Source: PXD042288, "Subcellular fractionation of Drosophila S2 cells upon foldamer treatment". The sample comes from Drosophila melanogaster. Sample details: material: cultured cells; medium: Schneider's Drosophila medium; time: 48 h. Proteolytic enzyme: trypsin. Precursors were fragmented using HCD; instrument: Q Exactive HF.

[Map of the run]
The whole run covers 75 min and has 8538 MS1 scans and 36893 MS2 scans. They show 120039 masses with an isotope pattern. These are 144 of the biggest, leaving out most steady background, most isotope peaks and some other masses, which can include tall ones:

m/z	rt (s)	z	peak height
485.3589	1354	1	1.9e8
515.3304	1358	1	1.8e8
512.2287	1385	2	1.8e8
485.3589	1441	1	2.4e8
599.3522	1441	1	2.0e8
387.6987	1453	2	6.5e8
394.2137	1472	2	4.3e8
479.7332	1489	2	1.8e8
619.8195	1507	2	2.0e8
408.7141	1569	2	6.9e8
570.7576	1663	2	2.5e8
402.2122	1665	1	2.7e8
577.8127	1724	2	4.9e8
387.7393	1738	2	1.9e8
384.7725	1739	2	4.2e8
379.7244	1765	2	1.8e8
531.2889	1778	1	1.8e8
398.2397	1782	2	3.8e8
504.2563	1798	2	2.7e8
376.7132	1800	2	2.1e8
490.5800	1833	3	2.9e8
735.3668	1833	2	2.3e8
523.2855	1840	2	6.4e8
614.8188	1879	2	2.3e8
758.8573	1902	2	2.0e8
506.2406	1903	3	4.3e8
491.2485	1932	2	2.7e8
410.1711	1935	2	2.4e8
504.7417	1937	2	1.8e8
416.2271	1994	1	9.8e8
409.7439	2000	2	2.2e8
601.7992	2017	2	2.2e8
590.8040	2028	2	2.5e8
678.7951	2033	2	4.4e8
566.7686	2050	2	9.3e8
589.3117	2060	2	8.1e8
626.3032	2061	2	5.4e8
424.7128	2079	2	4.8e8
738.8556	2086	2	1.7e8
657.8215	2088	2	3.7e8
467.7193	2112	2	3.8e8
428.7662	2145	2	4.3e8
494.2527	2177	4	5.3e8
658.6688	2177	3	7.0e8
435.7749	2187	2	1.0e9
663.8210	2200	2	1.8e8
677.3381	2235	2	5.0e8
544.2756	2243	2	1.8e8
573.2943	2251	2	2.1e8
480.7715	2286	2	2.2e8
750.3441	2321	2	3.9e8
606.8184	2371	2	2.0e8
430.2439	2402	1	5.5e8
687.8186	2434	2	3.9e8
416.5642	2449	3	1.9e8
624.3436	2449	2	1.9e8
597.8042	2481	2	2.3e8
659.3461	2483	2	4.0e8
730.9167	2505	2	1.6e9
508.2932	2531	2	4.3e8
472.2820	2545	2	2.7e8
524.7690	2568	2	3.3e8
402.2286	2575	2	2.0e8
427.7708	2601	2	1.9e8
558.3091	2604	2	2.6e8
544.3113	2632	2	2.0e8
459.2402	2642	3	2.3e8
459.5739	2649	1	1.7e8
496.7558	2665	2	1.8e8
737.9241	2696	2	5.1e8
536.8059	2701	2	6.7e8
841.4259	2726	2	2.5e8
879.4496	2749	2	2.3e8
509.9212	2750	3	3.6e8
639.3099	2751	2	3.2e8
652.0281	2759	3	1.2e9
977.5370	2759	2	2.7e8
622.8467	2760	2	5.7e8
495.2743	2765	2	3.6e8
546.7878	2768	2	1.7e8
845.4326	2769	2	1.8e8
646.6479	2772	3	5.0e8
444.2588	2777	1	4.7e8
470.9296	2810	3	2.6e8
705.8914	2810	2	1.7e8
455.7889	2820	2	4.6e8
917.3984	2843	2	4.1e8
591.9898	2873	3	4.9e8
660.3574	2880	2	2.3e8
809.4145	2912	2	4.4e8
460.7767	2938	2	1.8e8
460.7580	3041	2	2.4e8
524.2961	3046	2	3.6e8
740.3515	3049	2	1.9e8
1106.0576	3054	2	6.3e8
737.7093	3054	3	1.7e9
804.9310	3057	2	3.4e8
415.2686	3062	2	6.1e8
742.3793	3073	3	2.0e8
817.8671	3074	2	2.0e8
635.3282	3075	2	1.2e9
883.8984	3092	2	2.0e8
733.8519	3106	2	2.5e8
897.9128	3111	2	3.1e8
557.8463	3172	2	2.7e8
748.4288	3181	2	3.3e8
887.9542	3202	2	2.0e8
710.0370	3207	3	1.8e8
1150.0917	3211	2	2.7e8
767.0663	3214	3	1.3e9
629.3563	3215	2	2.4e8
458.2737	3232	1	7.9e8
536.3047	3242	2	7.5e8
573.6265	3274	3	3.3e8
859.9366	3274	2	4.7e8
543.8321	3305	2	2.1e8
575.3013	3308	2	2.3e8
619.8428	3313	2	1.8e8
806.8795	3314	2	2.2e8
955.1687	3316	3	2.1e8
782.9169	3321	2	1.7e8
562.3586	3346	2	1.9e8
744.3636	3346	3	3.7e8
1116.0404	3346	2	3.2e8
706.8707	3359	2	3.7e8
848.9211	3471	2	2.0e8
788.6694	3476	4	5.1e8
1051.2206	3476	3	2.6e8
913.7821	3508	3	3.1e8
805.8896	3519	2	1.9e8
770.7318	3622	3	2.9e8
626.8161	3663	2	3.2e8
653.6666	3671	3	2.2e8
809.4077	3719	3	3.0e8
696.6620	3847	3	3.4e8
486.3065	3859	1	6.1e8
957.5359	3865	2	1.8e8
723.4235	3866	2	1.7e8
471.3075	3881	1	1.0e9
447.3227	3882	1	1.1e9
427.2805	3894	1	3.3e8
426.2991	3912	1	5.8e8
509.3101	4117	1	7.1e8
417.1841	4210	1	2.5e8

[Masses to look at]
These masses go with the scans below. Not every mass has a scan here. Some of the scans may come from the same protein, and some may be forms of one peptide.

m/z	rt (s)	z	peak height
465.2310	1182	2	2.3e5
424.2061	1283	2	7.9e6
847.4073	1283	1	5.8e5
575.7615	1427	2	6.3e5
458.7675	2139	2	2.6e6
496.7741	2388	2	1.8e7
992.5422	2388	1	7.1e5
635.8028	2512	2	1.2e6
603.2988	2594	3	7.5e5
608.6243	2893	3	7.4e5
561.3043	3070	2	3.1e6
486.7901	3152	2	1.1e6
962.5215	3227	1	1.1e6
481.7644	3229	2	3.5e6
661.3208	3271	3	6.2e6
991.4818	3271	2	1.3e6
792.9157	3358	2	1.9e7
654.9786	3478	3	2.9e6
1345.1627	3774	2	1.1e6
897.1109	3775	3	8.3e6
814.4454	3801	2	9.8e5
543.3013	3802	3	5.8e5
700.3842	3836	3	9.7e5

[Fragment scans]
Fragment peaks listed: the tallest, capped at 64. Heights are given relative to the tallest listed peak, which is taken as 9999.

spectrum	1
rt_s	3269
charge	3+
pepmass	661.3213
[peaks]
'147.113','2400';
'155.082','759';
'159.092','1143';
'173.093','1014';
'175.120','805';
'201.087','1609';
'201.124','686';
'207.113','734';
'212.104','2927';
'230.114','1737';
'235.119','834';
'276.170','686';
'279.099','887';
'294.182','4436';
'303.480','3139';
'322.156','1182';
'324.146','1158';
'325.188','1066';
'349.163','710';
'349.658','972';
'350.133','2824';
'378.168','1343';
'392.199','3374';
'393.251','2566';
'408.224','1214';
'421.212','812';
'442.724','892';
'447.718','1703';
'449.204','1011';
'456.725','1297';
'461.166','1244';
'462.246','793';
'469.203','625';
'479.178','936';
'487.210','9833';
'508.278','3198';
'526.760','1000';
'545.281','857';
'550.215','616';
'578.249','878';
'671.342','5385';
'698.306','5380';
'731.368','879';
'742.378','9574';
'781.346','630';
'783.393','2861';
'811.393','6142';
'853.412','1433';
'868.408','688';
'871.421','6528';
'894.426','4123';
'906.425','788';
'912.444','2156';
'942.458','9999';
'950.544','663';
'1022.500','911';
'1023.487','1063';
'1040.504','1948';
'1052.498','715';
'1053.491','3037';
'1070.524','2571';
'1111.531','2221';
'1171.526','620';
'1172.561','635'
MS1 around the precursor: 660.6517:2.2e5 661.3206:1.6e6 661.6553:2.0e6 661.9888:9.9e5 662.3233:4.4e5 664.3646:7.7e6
ID: YWHPNITQAEAYDVFK 99%
Protein: Proteasome subunit beta (Prosbeta4, Q9VJJ0)
Matched peaks: 147.113 (y1); 294.182 (y2); 393.251 (y3); 508.278 (y4); 671.342 (y5); 742.378 (y6); 871.421 (y7); 942.458 (y8); 1070.524 (y9); 487.210 (b3); 698.306 (b5); 349.658 (b5++); 811.393 (b6); 912.444 (b7); 456.725 (b7++); 1040.504 (b8); 1111.531 (b9); 276.170 (y2-H2O); 853.412 (y7-H2O); 1052.498 (y9-H2O); 1053.491 (y9-NH3); 526.760 (y9-H2O++); 469.203 (b3-H2O); 894.426 (b7-H2O); 447.718 (b7-H2O++); 322.156 (a2); 783.393 (a6); 173.093 (internal AE-CO); 201.087 (internal AE); 212.104 (internal PN); 230.114 (internal TQ); 235.119 (internal HP); 279.099 (internal YD); 324.146 (internal WH); 325.188 (internal PNI); 349.163 (internal HPN); 350.133 (internal AYD); 378.168 (internal YDV); 449.204 (internal AYDV); 462.246 (internal HPNI); 479.178 (internal EAYD); 159.092 (imm. W)

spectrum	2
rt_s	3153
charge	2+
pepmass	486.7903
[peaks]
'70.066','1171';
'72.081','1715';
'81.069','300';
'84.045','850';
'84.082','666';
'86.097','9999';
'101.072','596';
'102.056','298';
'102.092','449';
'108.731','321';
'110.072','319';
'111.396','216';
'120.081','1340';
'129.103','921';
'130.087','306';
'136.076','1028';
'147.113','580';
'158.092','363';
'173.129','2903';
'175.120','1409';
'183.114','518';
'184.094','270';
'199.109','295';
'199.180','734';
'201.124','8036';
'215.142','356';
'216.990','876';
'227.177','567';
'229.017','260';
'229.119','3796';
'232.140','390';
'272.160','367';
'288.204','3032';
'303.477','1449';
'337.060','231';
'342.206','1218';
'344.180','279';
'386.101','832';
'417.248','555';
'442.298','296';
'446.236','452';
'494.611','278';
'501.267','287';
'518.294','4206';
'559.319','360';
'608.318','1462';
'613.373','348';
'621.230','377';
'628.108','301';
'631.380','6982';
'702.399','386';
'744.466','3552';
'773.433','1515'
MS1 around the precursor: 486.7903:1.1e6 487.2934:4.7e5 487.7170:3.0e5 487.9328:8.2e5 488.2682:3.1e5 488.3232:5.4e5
ID: DLILTEIR 99%
Protein: non-specific serine/threonine protein kinase (Pak3, A0A0B4KGS4)
Matched peaks: 175.120 (y1); 288.204 (y2); 417.248 (y3); 518.294 (y4); 631.380 (y5); 744.466 (y6); 229.119 (b2); 342.206 (b3); 158.092 (y1-NH3); 501.267 (y4-NH3); 613.373 (y5-H2O); 201.124 (a2); 199.180 (internal LI-CO); 227.177 (internal LI); 84.045 (imm. E-H2O); 86.097 (imm. L/I); 102.056 (imm. E)

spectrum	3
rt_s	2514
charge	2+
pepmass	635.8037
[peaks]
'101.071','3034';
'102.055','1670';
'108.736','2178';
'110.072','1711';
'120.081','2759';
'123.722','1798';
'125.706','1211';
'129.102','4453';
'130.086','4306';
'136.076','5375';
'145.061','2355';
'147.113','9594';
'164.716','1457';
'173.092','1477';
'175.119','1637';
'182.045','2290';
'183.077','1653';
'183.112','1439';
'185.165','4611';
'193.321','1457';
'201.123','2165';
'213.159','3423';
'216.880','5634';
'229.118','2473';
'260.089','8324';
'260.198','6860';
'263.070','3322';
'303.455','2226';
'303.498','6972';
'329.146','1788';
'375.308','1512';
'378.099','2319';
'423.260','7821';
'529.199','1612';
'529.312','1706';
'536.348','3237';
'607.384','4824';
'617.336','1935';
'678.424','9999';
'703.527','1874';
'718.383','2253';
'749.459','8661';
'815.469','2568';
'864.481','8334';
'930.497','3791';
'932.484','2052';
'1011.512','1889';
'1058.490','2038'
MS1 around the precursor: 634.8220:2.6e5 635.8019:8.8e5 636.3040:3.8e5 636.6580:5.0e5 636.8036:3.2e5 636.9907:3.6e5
ID: SGDM[Oxidation]DAAALYLK 99%
Protein: Nuclear pore complex protein Nup93-1 (Nup93-1, Q9XZ06)
Matched peaks: 147.113 (y1); 260.198 (y2); 423.260 (y3); 536.348 (y4); 607.384 (y5); 678.424 (y6); 749.459 (y7); 864.481 (y8); 1011.512 (y9); 145.061 (b2); 260.089 (b3); 129.102 (y1-H2O); 130.086 (y1-NH3); 263.070 (internal DM[Oxidation]); 329.146 (internal DAAA); 378.099 (internal DM[Oxidation]D); 136.076 (imm. Y)

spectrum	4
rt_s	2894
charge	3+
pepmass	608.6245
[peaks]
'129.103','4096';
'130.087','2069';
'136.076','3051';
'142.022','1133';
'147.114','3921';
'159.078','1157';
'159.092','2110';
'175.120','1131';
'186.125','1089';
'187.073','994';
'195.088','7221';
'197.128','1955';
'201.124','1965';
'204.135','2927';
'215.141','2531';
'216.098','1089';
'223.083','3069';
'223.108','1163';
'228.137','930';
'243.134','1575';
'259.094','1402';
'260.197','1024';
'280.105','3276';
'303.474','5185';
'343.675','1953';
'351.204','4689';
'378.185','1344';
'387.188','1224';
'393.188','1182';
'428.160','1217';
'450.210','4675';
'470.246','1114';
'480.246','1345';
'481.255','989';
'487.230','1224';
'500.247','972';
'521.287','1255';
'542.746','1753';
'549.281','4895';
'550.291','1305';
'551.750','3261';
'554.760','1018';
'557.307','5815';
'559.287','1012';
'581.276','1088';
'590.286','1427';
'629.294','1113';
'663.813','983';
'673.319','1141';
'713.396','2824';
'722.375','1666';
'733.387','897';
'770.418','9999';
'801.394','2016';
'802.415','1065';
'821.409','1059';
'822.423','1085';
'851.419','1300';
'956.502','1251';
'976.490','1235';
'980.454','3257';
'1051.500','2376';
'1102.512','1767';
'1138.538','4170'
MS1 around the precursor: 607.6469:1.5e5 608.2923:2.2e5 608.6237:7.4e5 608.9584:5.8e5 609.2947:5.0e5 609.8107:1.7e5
ID: no confident match

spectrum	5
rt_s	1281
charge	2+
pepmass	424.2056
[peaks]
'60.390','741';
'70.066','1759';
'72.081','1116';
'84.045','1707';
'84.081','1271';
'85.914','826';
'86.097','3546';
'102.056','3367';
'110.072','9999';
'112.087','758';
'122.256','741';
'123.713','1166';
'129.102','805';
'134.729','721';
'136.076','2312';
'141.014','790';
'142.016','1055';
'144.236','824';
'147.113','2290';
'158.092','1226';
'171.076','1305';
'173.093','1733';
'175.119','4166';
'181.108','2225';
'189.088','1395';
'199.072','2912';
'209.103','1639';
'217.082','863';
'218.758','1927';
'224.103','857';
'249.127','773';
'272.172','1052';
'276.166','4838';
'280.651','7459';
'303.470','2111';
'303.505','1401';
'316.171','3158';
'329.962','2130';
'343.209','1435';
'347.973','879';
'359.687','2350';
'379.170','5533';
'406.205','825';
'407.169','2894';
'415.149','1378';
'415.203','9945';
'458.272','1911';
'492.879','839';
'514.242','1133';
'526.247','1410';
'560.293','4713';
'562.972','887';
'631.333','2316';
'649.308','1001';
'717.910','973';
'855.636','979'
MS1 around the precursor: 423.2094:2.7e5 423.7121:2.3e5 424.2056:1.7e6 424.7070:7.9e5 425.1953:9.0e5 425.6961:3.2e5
ID: ESAHFTR 95%
Protein: Proteasome subunit beta (Prosbeta4, Q9VJJ0)
Matched peaks: 175.119 (y1); 276.166 (y2); 560.293 (y4); 280.651 (y4++); 631.333 (y5); 316.171 (y5++); 359.687 (y6++); 217.082 (b2); 158.092 (y1-NH3); 406.205 (y3-NH3); 199.072 (b2-H2O); 407.169 (b4-H2O); 102.056 (a1); 189.088 (a2); 415.203 (prec-H2O++); 181.108 (internal AH-CO); 209.103 (internal AH); 84.045 (imm. E-H2O); 110.072 (imm. H); 112.087 (imm. R-NH3)

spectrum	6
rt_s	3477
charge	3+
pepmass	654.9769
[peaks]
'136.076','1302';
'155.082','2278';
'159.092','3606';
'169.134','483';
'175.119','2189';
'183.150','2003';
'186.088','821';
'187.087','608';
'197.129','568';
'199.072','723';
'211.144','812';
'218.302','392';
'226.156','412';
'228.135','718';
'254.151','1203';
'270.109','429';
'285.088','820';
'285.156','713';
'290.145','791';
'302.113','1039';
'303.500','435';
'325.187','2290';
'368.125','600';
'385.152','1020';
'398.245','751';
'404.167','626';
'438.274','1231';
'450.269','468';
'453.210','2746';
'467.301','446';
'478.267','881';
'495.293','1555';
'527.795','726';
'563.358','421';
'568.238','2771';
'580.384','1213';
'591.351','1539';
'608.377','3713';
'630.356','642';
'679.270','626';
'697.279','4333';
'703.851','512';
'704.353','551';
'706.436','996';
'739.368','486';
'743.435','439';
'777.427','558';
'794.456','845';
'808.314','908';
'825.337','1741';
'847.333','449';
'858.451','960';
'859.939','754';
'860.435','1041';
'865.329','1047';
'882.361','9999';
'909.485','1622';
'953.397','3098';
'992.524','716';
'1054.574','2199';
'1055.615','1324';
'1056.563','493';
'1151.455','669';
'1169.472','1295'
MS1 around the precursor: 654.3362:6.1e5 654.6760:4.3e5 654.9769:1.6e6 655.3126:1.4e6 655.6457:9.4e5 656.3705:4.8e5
ID: unknown

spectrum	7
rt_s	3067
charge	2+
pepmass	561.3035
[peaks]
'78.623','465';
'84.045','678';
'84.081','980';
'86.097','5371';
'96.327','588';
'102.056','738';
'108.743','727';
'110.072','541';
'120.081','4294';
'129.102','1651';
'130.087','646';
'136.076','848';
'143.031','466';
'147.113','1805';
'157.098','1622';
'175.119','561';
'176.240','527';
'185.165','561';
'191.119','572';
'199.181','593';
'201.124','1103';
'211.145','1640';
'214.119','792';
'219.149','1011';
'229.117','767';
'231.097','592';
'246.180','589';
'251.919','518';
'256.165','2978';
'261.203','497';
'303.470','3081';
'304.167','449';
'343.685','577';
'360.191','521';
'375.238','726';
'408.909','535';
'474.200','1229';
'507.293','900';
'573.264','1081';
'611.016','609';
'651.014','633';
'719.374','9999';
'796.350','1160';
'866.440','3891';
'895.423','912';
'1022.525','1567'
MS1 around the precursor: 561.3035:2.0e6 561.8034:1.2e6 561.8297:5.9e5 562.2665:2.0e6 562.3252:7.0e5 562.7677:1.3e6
ID: VGVFPDNFVK 99%
Protein: CIN85 and CD2AP related, isoform J (cindr, A0A0B4KI34)
Matched peaks: 147.113 (y1); 246.180 (y2); 507.293 (y4); 719.374 (y6); 360.191 (y6++); 866.440 (y7); 1022.525 (y9); 157.098 (b2); 256.165 (b3); 130.087 (y1-NH3); 375.238 (y3-H2O); 129.102 (a2); 304.167 (internal GVF); 474.200 (internal FPDN); 573.264 (internal PDNFV); 84.081 (imm. K-NH3); 120.081 (imm. F)

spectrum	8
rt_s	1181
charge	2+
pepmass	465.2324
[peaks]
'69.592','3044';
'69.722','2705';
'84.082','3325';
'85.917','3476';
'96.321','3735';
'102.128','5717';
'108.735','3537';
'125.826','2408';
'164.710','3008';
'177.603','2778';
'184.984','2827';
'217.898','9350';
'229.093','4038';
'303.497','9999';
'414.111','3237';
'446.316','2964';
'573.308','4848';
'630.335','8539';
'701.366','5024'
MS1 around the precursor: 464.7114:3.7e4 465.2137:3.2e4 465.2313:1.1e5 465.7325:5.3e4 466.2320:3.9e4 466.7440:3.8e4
ID: NNAGGNNLR 90%
Protein: AT27578p (rin, Q9VFT4)
Matched peaks: 573.308 (y5); 630.335 (y6); 701.366 (y7); 229.093 (b2)

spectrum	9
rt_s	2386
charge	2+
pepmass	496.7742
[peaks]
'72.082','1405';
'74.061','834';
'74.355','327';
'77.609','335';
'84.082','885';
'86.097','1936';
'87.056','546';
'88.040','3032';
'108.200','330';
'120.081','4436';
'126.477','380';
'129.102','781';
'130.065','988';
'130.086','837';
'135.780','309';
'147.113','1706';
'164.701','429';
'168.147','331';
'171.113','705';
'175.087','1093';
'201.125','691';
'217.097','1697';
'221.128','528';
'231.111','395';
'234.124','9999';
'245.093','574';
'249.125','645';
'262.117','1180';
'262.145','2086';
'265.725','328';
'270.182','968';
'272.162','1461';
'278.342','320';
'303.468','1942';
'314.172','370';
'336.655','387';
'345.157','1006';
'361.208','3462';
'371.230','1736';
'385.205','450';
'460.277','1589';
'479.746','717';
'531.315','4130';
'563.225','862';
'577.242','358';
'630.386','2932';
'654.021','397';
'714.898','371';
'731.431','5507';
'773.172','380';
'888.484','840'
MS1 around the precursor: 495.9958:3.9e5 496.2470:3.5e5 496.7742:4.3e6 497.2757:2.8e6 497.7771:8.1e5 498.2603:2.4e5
ID: NFTVAVVDK 99%
Protein: Proteasome subunit beta (Prosbeta4, Q9VJJ0)
Matched peaks: 147.113 (y1); 361.208 (y3); 460.277 (y4); 531.315 (y5); 630.386 (y6); 731.431 (y7); 262.117 (b2); 129.102 (y1-H2O); 130.086 (y1-NH3); 245.093 (b2-NH3); 345.157 (b3-H2O); 87.056 (a1); 234.124 (a2); 171.113 (internal VA); 201.125 (internal TV); 221.128 (internal FT-CO); 231.111 (internal FT-H2O); 249.125 (internal FT); 270.182 (internal VAV); 272.162 (internal TVA); 314.172 (internal VVD); 371.230 (internal TVAV); 72.082 (imm. V); 74.061 (imm. T); 84.082 (imm. K-NH3); 88.040 (imm. D); 120.081 (imm. F)

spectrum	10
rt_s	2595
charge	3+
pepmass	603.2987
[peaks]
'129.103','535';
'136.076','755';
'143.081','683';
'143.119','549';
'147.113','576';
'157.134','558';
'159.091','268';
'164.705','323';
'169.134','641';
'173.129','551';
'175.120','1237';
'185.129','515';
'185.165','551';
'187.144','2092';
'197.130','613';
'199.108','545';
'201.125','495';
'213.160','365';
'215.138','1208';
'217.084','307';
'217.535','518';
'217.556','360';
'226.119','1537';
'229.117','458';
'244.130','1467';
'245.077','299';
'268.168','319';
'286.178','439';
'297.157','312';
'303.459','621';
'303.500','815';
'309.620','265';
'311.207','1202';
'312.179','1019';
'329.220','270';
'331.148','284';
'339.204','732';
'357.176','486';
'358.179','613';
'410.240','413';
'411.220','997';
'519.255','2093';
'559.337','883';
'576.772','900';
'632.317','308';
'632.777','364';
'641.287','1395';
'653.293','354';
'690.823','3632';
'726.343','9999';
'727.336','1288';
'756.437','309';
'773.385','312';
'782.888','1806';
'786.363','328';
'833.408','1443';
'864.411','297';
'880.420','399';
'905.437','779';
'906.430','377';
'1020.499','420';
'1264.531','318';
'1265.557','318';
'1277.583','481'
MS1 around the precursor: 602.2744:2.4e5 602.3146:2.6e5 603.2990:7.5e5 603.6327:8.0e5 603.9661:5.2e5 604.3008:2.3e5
ID: AATIAVEDTDFDRVER 99%
Protein: CIN85 and CD2AP related, isoform J (cindr, A0A0B4KI34)
Matched peaks: 175.120 (y1); 559.337 (y4); 411.220 (y6++); 519.255 (y8++); 576.772 (y9++); 641.287 (y10++); 690.823 (y11++); 726.343 (y12++); 782.888 (y13++); 833.408 (y14++); 143.081 (b2); 244.130 (b3); 1264.531 (y10-NH3); 632.777 (y10-NH3++); 226.119 (b3-H2O); 339.204 (b4-H2O); 410.240 (b5-H2O); 157.134 (internal IA-CO); 185.129 (internal IA); 187.144 (internal TI-CO); 197.130 (internal TI-H2O); 201.125 (internal VE-CO); 215.138 (internal TI); 217.084 (internal DT); 229.117 (internal VE); 245.077 (internal ED); 268.168 (internal ATI-H2O); 286.178 (internal ATI)

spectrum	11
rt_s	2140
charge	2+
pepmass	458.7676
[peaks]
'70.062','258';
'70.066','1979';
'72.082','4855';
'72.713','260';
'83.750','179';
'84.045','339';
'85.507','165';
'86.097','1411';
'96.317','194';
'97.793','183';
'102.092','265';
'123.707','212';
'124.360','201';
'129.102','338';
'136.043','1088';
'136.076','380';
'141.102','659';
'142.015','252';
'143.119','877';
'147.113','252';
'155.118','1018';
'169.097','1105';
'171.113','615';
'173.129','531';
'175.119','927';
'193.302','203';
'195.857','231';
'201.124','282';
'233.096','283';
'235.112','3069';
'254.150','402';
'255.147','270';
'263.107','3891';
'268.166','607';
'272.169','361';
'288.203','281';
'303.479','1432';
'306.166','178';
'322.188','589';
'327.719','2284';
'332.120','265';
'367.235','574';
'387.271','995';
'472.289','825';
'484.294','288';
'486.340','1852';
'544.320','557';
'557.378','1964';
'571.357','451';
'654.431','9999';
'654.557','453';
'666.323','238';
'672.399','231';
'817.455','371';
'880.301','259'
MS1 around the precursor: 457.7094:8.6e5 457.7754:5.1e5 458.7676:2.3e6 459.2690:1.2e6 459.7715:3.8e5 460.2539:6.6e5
ID: none found

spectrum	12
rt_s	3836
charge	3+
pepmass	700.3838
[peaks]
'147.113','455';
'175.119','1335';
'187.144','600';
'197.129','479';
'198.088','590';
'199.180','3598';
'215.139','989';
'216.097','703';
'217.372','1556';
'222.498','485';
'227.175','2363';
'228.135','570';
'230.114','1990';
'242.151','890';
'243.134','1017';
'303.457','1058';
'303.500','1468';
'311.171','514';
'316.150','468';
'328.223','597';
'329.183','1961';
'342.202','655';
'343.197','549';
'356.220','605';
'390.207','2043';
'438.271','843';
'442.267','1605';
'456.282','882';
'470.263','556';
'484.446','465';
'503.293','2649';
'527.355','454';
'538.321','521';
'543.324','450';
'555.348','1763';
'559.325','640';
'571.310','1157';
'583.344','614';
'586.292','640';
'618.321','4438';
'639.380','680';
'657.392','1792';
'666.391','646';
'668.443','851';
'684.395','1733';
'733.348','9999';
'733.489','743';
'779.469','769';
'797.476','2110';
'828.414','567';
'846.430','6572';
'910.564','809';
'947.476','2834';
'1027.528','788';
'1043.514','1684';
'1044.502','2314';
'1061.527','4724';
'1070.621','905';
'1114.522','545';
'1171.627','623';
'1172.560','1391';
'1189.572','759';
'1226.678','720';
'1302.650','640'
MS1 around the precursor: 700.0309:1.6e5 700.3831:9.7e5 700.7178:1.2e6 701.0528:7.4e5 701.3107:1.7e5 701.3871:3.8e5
ID: LITQVLELQNTLDDLSQR 99%
Protein: GEO08385p1 (Dmel\CG5934, Q9VB51)
Matched peaks: 175.119 (y1); 390.207 (y3); 503.293 (y4); 618.321 (y5); 733.348 (y6); 846.430 (y7); 947.476 (y8); 1061.527 (y9); 1189.572 (y10); 1302.650 (y11); 227.175 (b2); 328.223 (b3); 456.282 (b4); 555.348 (b5); 668.443 (b6); 797.476 (b7); 910.564 (b8); 828.414 (y7-H2O); 1043.514 (y9-H2O); 1044.502 (y9-NH3); 1172.560 (y10-NH3); 586.292 (y10-H2O++); 438.271 (b4-H2O); 538.321 (b5-NH3); 779.469 (b7-H2O); 199.180 (a2); 527.355 (a5); 187.144 (internal IT-CO); 197.129 (internal IT-H2O); 198.088 (internal NT-H2O); 215.139 (internal IT); 216.097 (internal NT); 228.135 (internal QV); 230.114 (internal TQ); 242.151 (internal LQ); 243.134 (internal LE); 311.171 (internal TQV-H2O); 316.150 (internal DLS); 329.183 (internal TQV); 342.202 (internal VLE); 343.197 (internal ITQ); 356.220 (internal LEL); 442.267 (internal ITQV); 470.263 (internal QVLE)

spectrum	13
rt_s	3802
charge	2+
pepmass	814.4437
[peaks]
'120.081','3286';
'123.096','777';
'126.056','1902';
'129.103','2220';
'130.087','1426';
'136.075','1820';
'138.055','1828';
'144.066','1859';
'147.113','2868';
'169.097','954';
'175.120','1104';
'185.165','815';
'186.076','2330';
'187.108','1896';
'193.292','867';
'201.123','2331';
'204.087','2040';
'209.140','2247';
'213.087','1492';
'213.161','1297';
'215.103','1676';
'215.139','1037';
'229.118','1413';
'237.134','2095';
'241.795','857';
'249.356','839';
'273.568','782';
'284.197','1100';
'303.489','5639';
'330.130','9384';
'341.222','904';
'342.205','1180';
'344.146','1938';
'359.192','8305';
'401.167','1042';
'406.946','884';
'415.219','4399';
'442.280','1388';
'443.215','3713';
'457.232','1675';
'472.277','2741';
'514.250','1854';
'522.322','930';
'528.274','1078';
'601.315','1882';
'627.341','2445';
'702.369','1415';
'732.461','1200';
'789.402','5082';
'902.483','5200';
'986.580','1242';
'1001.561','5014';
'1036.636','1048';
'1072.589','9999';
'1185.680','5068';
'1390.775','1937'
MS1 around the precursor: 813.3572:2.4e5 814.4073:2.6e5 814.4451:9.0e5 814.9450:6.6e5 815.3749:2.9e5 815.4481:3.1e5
ID: VDDIIAVISTELPDK 99%
Protein: CIN85 and CD2AP related, isoform J (cindr, A0A0B4KI34)
Matched peaks: 147.113 (y1); 359.192 (y3); 472.277 (y4); 601.315 (y5); 702.369 (y6); 789.402 (y7); 902.483 (y8); 1001.561 (y9); 1072.589 (y10); 1185.680 (y11); 215.103 (b2); 330.130 (b3); 443.215 (b4); 627.341 (b6); 129.103 (y1-H2O); 130.087 (y1-NH3); 187.108 (a2); 415.219 (a4); 185.165 (internal VI-CO); 201.123 (internal IS); 213.087 (internal PD); 213.161 (internal VI); 229.118 (internal DI); 284.197 (internal IAV); 342.205 (internal DII); 344.146 (internal DDI); 457.232 (internal DDII)

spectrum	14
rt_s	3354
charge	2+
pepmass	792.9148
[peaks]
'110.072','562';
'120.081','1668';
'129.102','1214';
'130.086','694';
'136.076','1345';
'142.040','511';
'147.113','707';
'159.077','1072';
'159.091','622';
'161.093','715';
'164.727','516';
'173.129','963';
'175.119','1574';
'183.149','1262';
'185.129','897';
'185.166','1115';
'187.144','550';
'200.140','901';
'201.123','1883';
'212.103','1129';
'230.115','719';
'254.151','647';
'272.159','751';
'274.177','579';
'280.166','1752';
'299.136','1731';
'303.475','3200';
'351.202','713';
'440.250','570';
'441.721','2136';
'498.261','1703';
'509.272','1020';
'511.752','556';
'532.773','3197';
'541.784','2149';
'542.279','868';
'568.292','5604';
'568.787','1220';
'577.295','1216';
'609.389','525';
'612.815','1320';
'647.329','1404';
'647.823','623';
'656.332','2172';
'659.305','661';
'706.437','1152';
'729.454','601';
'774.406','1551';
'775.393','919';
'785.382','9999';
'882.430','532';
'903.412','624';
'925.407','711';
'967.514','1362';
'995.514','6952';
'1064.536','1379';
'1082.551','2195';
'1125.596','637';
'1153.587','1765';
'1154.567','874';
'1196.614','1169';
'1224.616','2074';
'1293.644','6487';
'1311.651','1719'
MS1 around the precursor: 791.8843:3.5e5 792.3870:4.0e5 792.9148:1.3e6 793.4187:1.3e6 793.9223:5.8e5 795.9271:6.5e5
ID: DGVRDLEPISAASLAA 99%
Protein: Proteasome subunit beta (Prosbeta4, Q9VJJ0)
Matched peaks: 161.093 (y2); 274.177 (y3); 656.332 (b6); 785.382 (b7); 882.430 (b8); 441.721 (b8++); 995.514 (b9); 498.261 (b9++); 1082.551 (b10); 541.784 (b10++); 1153.587 (b11); 577.295 (b11++); 1224.616 (b12); 612.815 (b12++); 1311.651 (b13); 1064.536 (b10-H2O); 532.773 (b10-H2O++); 568.292 (b11-H2O++); 568.787 (b11-NH3++); 1293.644 (b13-H2O); 647.329 (b13-H2O++); 647.823 (b13-NH3++); 1125.596 (a11); 159.077 (internal SA); 173.129 (internal IS-CO); 185.129 (internal LA); 201.123 (internal IS); 212.103 (internal SAA-H2O); 230.115 (internal SAA); 254.151 (internal ISA-H2O); 272.159 (internal ISA); 440.250 (internal PISAA)

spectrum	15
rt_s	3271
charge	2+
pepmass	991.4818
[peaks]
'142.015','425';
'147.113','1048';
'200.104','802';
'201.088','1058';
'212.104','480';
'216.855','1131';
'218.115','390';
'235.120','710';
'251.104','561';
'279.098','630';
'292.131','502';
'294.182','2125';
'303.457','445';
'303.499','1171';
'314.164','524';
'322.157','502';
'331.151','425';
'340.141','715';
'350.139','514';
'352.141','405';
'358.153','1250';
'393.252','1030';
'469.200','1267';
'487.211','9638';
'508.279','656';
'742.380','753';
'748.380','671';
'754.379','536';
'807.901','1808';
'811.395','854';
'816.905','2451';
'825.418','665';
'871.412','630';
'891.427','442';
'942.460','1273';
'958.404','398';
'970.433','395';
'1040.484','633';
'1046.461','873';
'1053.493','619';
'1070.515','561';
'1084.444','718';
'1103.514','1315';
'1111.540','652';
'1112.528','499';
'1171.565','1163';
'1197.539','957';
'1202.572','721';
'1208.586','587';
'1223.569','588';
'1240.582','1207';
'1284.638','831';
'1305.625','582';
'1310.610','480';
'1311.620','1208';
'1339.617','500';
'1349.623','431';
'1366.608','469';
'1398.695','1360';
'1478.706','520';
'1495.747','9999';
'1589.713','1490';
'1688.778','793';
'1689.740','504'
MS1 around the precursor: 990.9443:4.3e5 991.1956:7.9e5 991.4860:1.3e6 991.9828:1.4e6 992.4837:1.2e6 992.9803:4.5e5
Same neutral mass as scan 1, in a different charge state and at about the same time. The peaks in common include scan 1's y1, y2, y3, y4, y6, y7, y8 and y9.
ID: YWHPNITQAEAYDVFK 90%
Protein: Proteasome subunit beta (Prosbeta4, Q9VJJ0)
Matched peaks: 147.113 (y1); 294.182 (y2); 393.252 (y3); 508.279 (y4); 742.380 (y6); 871.412 (y7); 942.460 (y8); 1070.515 (y9); 1171.565 (y10); 1284.638 (y11); 1398.695 (y12); 1495.747 (y13); 748.380 (y13++); 816.905 (y14++); 487.211 (b3); 811.395 (b6); 1040.484 (b8); 1111.540 (b9); 1240.582 (b10); 1311.620 (b11); 1589.713 (b13); 1688.778 (b14); 1053.493 (y9-NH3); 1478.706 (y13-NH3); 807.901 (y14-H2O++); 469.200 (b3-H2O); 1223.569 (b10-NH3); 322.157 (a2); 200.104 (internal QA); 201.088 (internal AE); 212.104 (internal PN); 235.120 (internal HP); 251.104 (internal YD-CO); 279.098 (internal YD); 350.139 (internal AYD)

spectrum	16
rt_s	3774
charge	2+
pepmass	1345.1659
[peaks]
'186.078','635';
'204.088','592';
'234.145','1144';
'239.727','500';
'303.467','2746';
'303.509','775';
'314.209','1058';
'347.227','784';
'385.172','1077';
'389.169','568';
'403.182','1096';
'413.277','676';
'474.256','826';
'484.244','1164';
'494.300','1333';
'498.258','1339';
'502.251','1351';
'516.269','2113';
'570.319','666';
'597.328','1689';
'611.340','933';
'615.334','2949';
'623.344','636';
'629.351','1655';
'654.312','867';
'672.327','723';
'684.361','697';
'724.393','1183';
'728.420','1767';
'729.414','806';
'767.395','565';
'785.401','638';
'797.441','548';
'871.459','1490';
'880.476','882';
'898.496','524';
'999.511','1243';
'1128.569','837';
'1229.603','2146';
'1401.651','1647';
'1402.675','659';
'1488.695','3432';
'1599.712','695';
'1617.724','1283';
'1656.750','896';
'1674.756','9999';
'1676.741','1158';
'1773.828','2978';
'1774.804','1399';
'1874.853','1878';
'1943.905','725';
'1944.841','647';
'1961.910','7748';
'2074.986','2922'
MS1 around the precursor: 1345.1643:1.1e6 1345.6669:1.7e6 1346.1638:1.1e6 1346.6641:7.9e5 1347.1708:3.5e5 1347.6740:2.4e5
ID: VSDSLLISTVGESGDTEQFTEFISK 99%
Protein: Proteasome subunit beta (Prosbeta4, Q9VJJ0)
Matched peaks: 234.145 (y2); 347.227 (y3); 494.300 (y4); 623.344 (y5); 724.393 (y6); 871.459 (y7); 999.511 (y8); 1128.569 (y9); 1229.603 (y10); 1401.651 (y12); 1488.695 (y13); 1617.724 (y14); 1674.756 (y15); 1773.828 (y16); 1874.853 (y17); 1961.910 (y18); 2074.986 (y19); 389.169 (b4); 502.251 (b5); 615.334 (b6); 728.420 (b7); 1599.712 (y14-H2O); 1656.750 (y15-H2O); 1943.905 (y18-H2O); 1944.841 (y18-NH3); 484.244 (b5-H2O); 597.328 (b6-H2O); 797.441 (b8-H2O); 898.496 (b9-H2O); 474.256 (a5); 314.209 (internal SLL); 403.182 (internal SDSL)

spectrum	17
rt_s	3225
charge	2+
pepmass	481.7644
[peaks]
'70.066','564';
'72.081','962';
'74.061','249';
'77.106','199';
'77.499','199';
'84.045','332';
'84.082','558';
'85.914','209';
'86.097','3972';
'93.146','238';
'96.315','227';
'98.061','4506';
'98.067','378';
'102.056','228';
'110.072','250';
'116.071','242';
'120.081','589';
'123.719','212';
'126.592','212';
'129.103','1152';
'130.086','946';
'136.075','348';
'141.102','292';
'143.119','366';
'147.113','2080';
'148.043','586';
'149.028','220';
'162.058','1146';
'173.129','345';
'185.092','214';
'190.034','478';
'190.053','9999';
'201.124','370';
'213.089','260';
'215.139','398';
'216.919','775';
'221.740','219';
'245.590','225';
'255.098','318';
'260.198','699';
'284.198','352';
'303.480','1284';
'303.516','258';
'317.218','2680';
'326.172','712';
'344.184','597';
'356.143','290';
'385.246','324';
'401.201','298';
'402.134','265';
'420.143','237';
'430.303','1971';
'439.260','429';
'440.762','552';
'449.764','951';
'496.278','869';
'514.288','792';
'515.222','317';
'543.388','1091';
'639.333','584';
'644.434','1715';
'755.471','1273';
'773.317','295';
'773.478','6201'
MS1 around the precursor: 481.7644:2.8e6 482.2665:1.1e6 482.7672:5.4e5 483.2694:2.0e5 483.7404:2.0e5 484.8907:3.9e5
ID: [Acetyl]-M[Oxidation]ETLLGIK 98%
Protein: Proteasome subunit beta (Prosbeta4, Q9VJJ0)
Matched peaks: 147.113 (y1); 260.198 (y2); 317.218 (y3); 430.303 (y4); 543.388 (y5); 644.434 (y6); 773.478 (y7); 190.053 (b1); 420.143 (b3); 129.103 (y1-H2O); 130.086 (y1-NH3); 755.471 (y7-H2O); 255.098 (b2-CH4SO); 356.143 (b3-CH4SO); 402.134 (b3-H2O); 515.222 (b4-H2O); 639.333 (b6-CH4SO); 162.058 (a1); 449.764 (prec-CH4SO++); 215.139 (internal TL); 284.198 (internal LLG); 326.172 (internal ETL-H2O); 344.184 (internal ETL); 385.246 (internal TLLG); 74.061 (imm. T); 84.045 (imm. E-H2O); 84.082 (imm. K-NH3); 86.097 (imm. L/I); 102.056 (imm. E)

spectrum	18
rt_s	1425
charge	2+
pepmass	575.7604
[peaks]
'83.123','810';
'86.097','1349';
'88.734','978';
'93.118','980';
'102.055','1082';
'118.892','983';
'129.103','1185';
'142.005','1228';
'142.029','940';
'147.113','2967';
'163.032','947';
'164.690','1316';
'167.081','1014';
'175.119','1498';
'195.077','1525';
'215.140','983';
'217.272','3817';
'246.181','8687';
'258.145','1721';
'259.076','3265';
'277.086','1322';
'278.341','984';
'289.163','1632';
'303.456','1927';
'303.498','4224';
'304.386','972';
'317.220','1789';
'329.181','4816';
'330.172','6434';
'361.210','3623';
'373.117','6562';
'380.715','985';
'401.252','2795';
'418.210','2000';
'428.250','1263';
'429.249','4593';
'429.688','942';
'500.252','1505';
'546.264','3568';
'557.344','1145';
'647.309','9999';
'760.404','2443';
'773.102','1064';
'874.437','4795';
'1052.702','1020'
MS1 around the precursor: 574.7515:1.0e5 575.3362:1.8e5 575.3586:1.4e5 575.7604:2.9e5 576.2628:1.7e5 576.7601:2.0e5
ID: EM[Oxidation]NLTQENR 99%
Protein: small monomeric GTPase (Rap2l, O96692)
Matched peaks: 175.119 (y1); 289.163 (y2); 418.210 (y3); 546.264 (y4); 647.309 (y5); 760.404 (y6); 874.437 (y7); 277.086 (b2); 259.076 (b2-H2O); 373.117 (b3-H2O); 102.055 (a1); 329.181 (internal NLT); 86.097 (imm. L/I)

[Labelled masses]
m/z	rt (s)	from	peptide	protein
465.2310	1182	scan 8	NNAGGNNLR	rin
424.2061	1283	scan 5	ESAHFTR	Prosbeta4
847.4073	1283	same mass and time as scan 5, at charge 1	ESAHFTR	Prosbeta4
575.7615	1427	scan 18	EM[Oxidation]NLTQENR	Rap2l
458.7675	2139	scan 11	no label	-
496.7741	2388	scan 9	NFTVAVVDK	Prosbeta4
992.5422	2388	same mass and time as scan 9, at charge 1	NFTVAVVDK	Prosbeta4
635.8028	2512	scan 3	SGDM[Oxidation]DAAALYLK	Nup93-1
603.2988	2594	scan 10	AATIAVEDTDFDRVER	cindr
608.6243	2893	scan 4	no label	-
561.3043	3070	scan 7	VGVFPDNFVK	cindr
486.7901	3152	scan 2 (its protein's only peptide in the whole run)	DLILTEIR	Pak3 (rests on one peptide)
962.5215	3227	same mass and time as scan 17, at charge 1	[Acetyl]-M[Oxidation]ETLLGIK	Prosbeta4
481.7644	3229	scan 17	[Acetyl]-M[Oxidation]ETLLGIK	Prosbeta4
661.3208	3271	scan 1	YWHPNITQAEAYDVFK	Prosbeta4
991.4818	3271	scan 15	YWHPNITQAEAYDVFK	Prosbeta4
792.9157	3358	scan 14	DGVRDLEPISAASLAA	Prosbeta4
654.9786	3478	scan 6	no label	-
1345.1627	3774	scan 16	VSDSLLISTVGESGDTEQFTEFISK	Prosbeta4
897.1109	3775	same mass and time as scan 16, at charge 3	VSDSLLISTVGESGDTEQFTEFISK	Prosbeta4
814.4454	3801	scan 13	VDDIIAVISTELPDK	cindr
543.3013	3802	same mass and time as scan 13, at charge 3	VDDIIAVISTELPDK	cindr
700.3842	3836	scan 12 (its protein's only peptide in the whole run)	LITQVLELQNTLDDLSQR	GEO08385p1 (Q9VB51) (rests on one peptide)

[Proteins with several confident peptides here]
- Scans 1, 5, 9, 14, 15, 16 and 17: 6 peptides of Proteasome subunit beta (Prosbeta4, Q9VJJ0). These scans cover residues 1-8, 38-62, 79-85, 146-161 and 177-201 of its 201 residues.
- Scans 7, 10 and 13: 3 peptides of CIN85 and CD2AP related, isoform J (cindr, A0A0B4KI34). These scans cover residues 276-290, 301-310 and 631-646 of its 941 residues.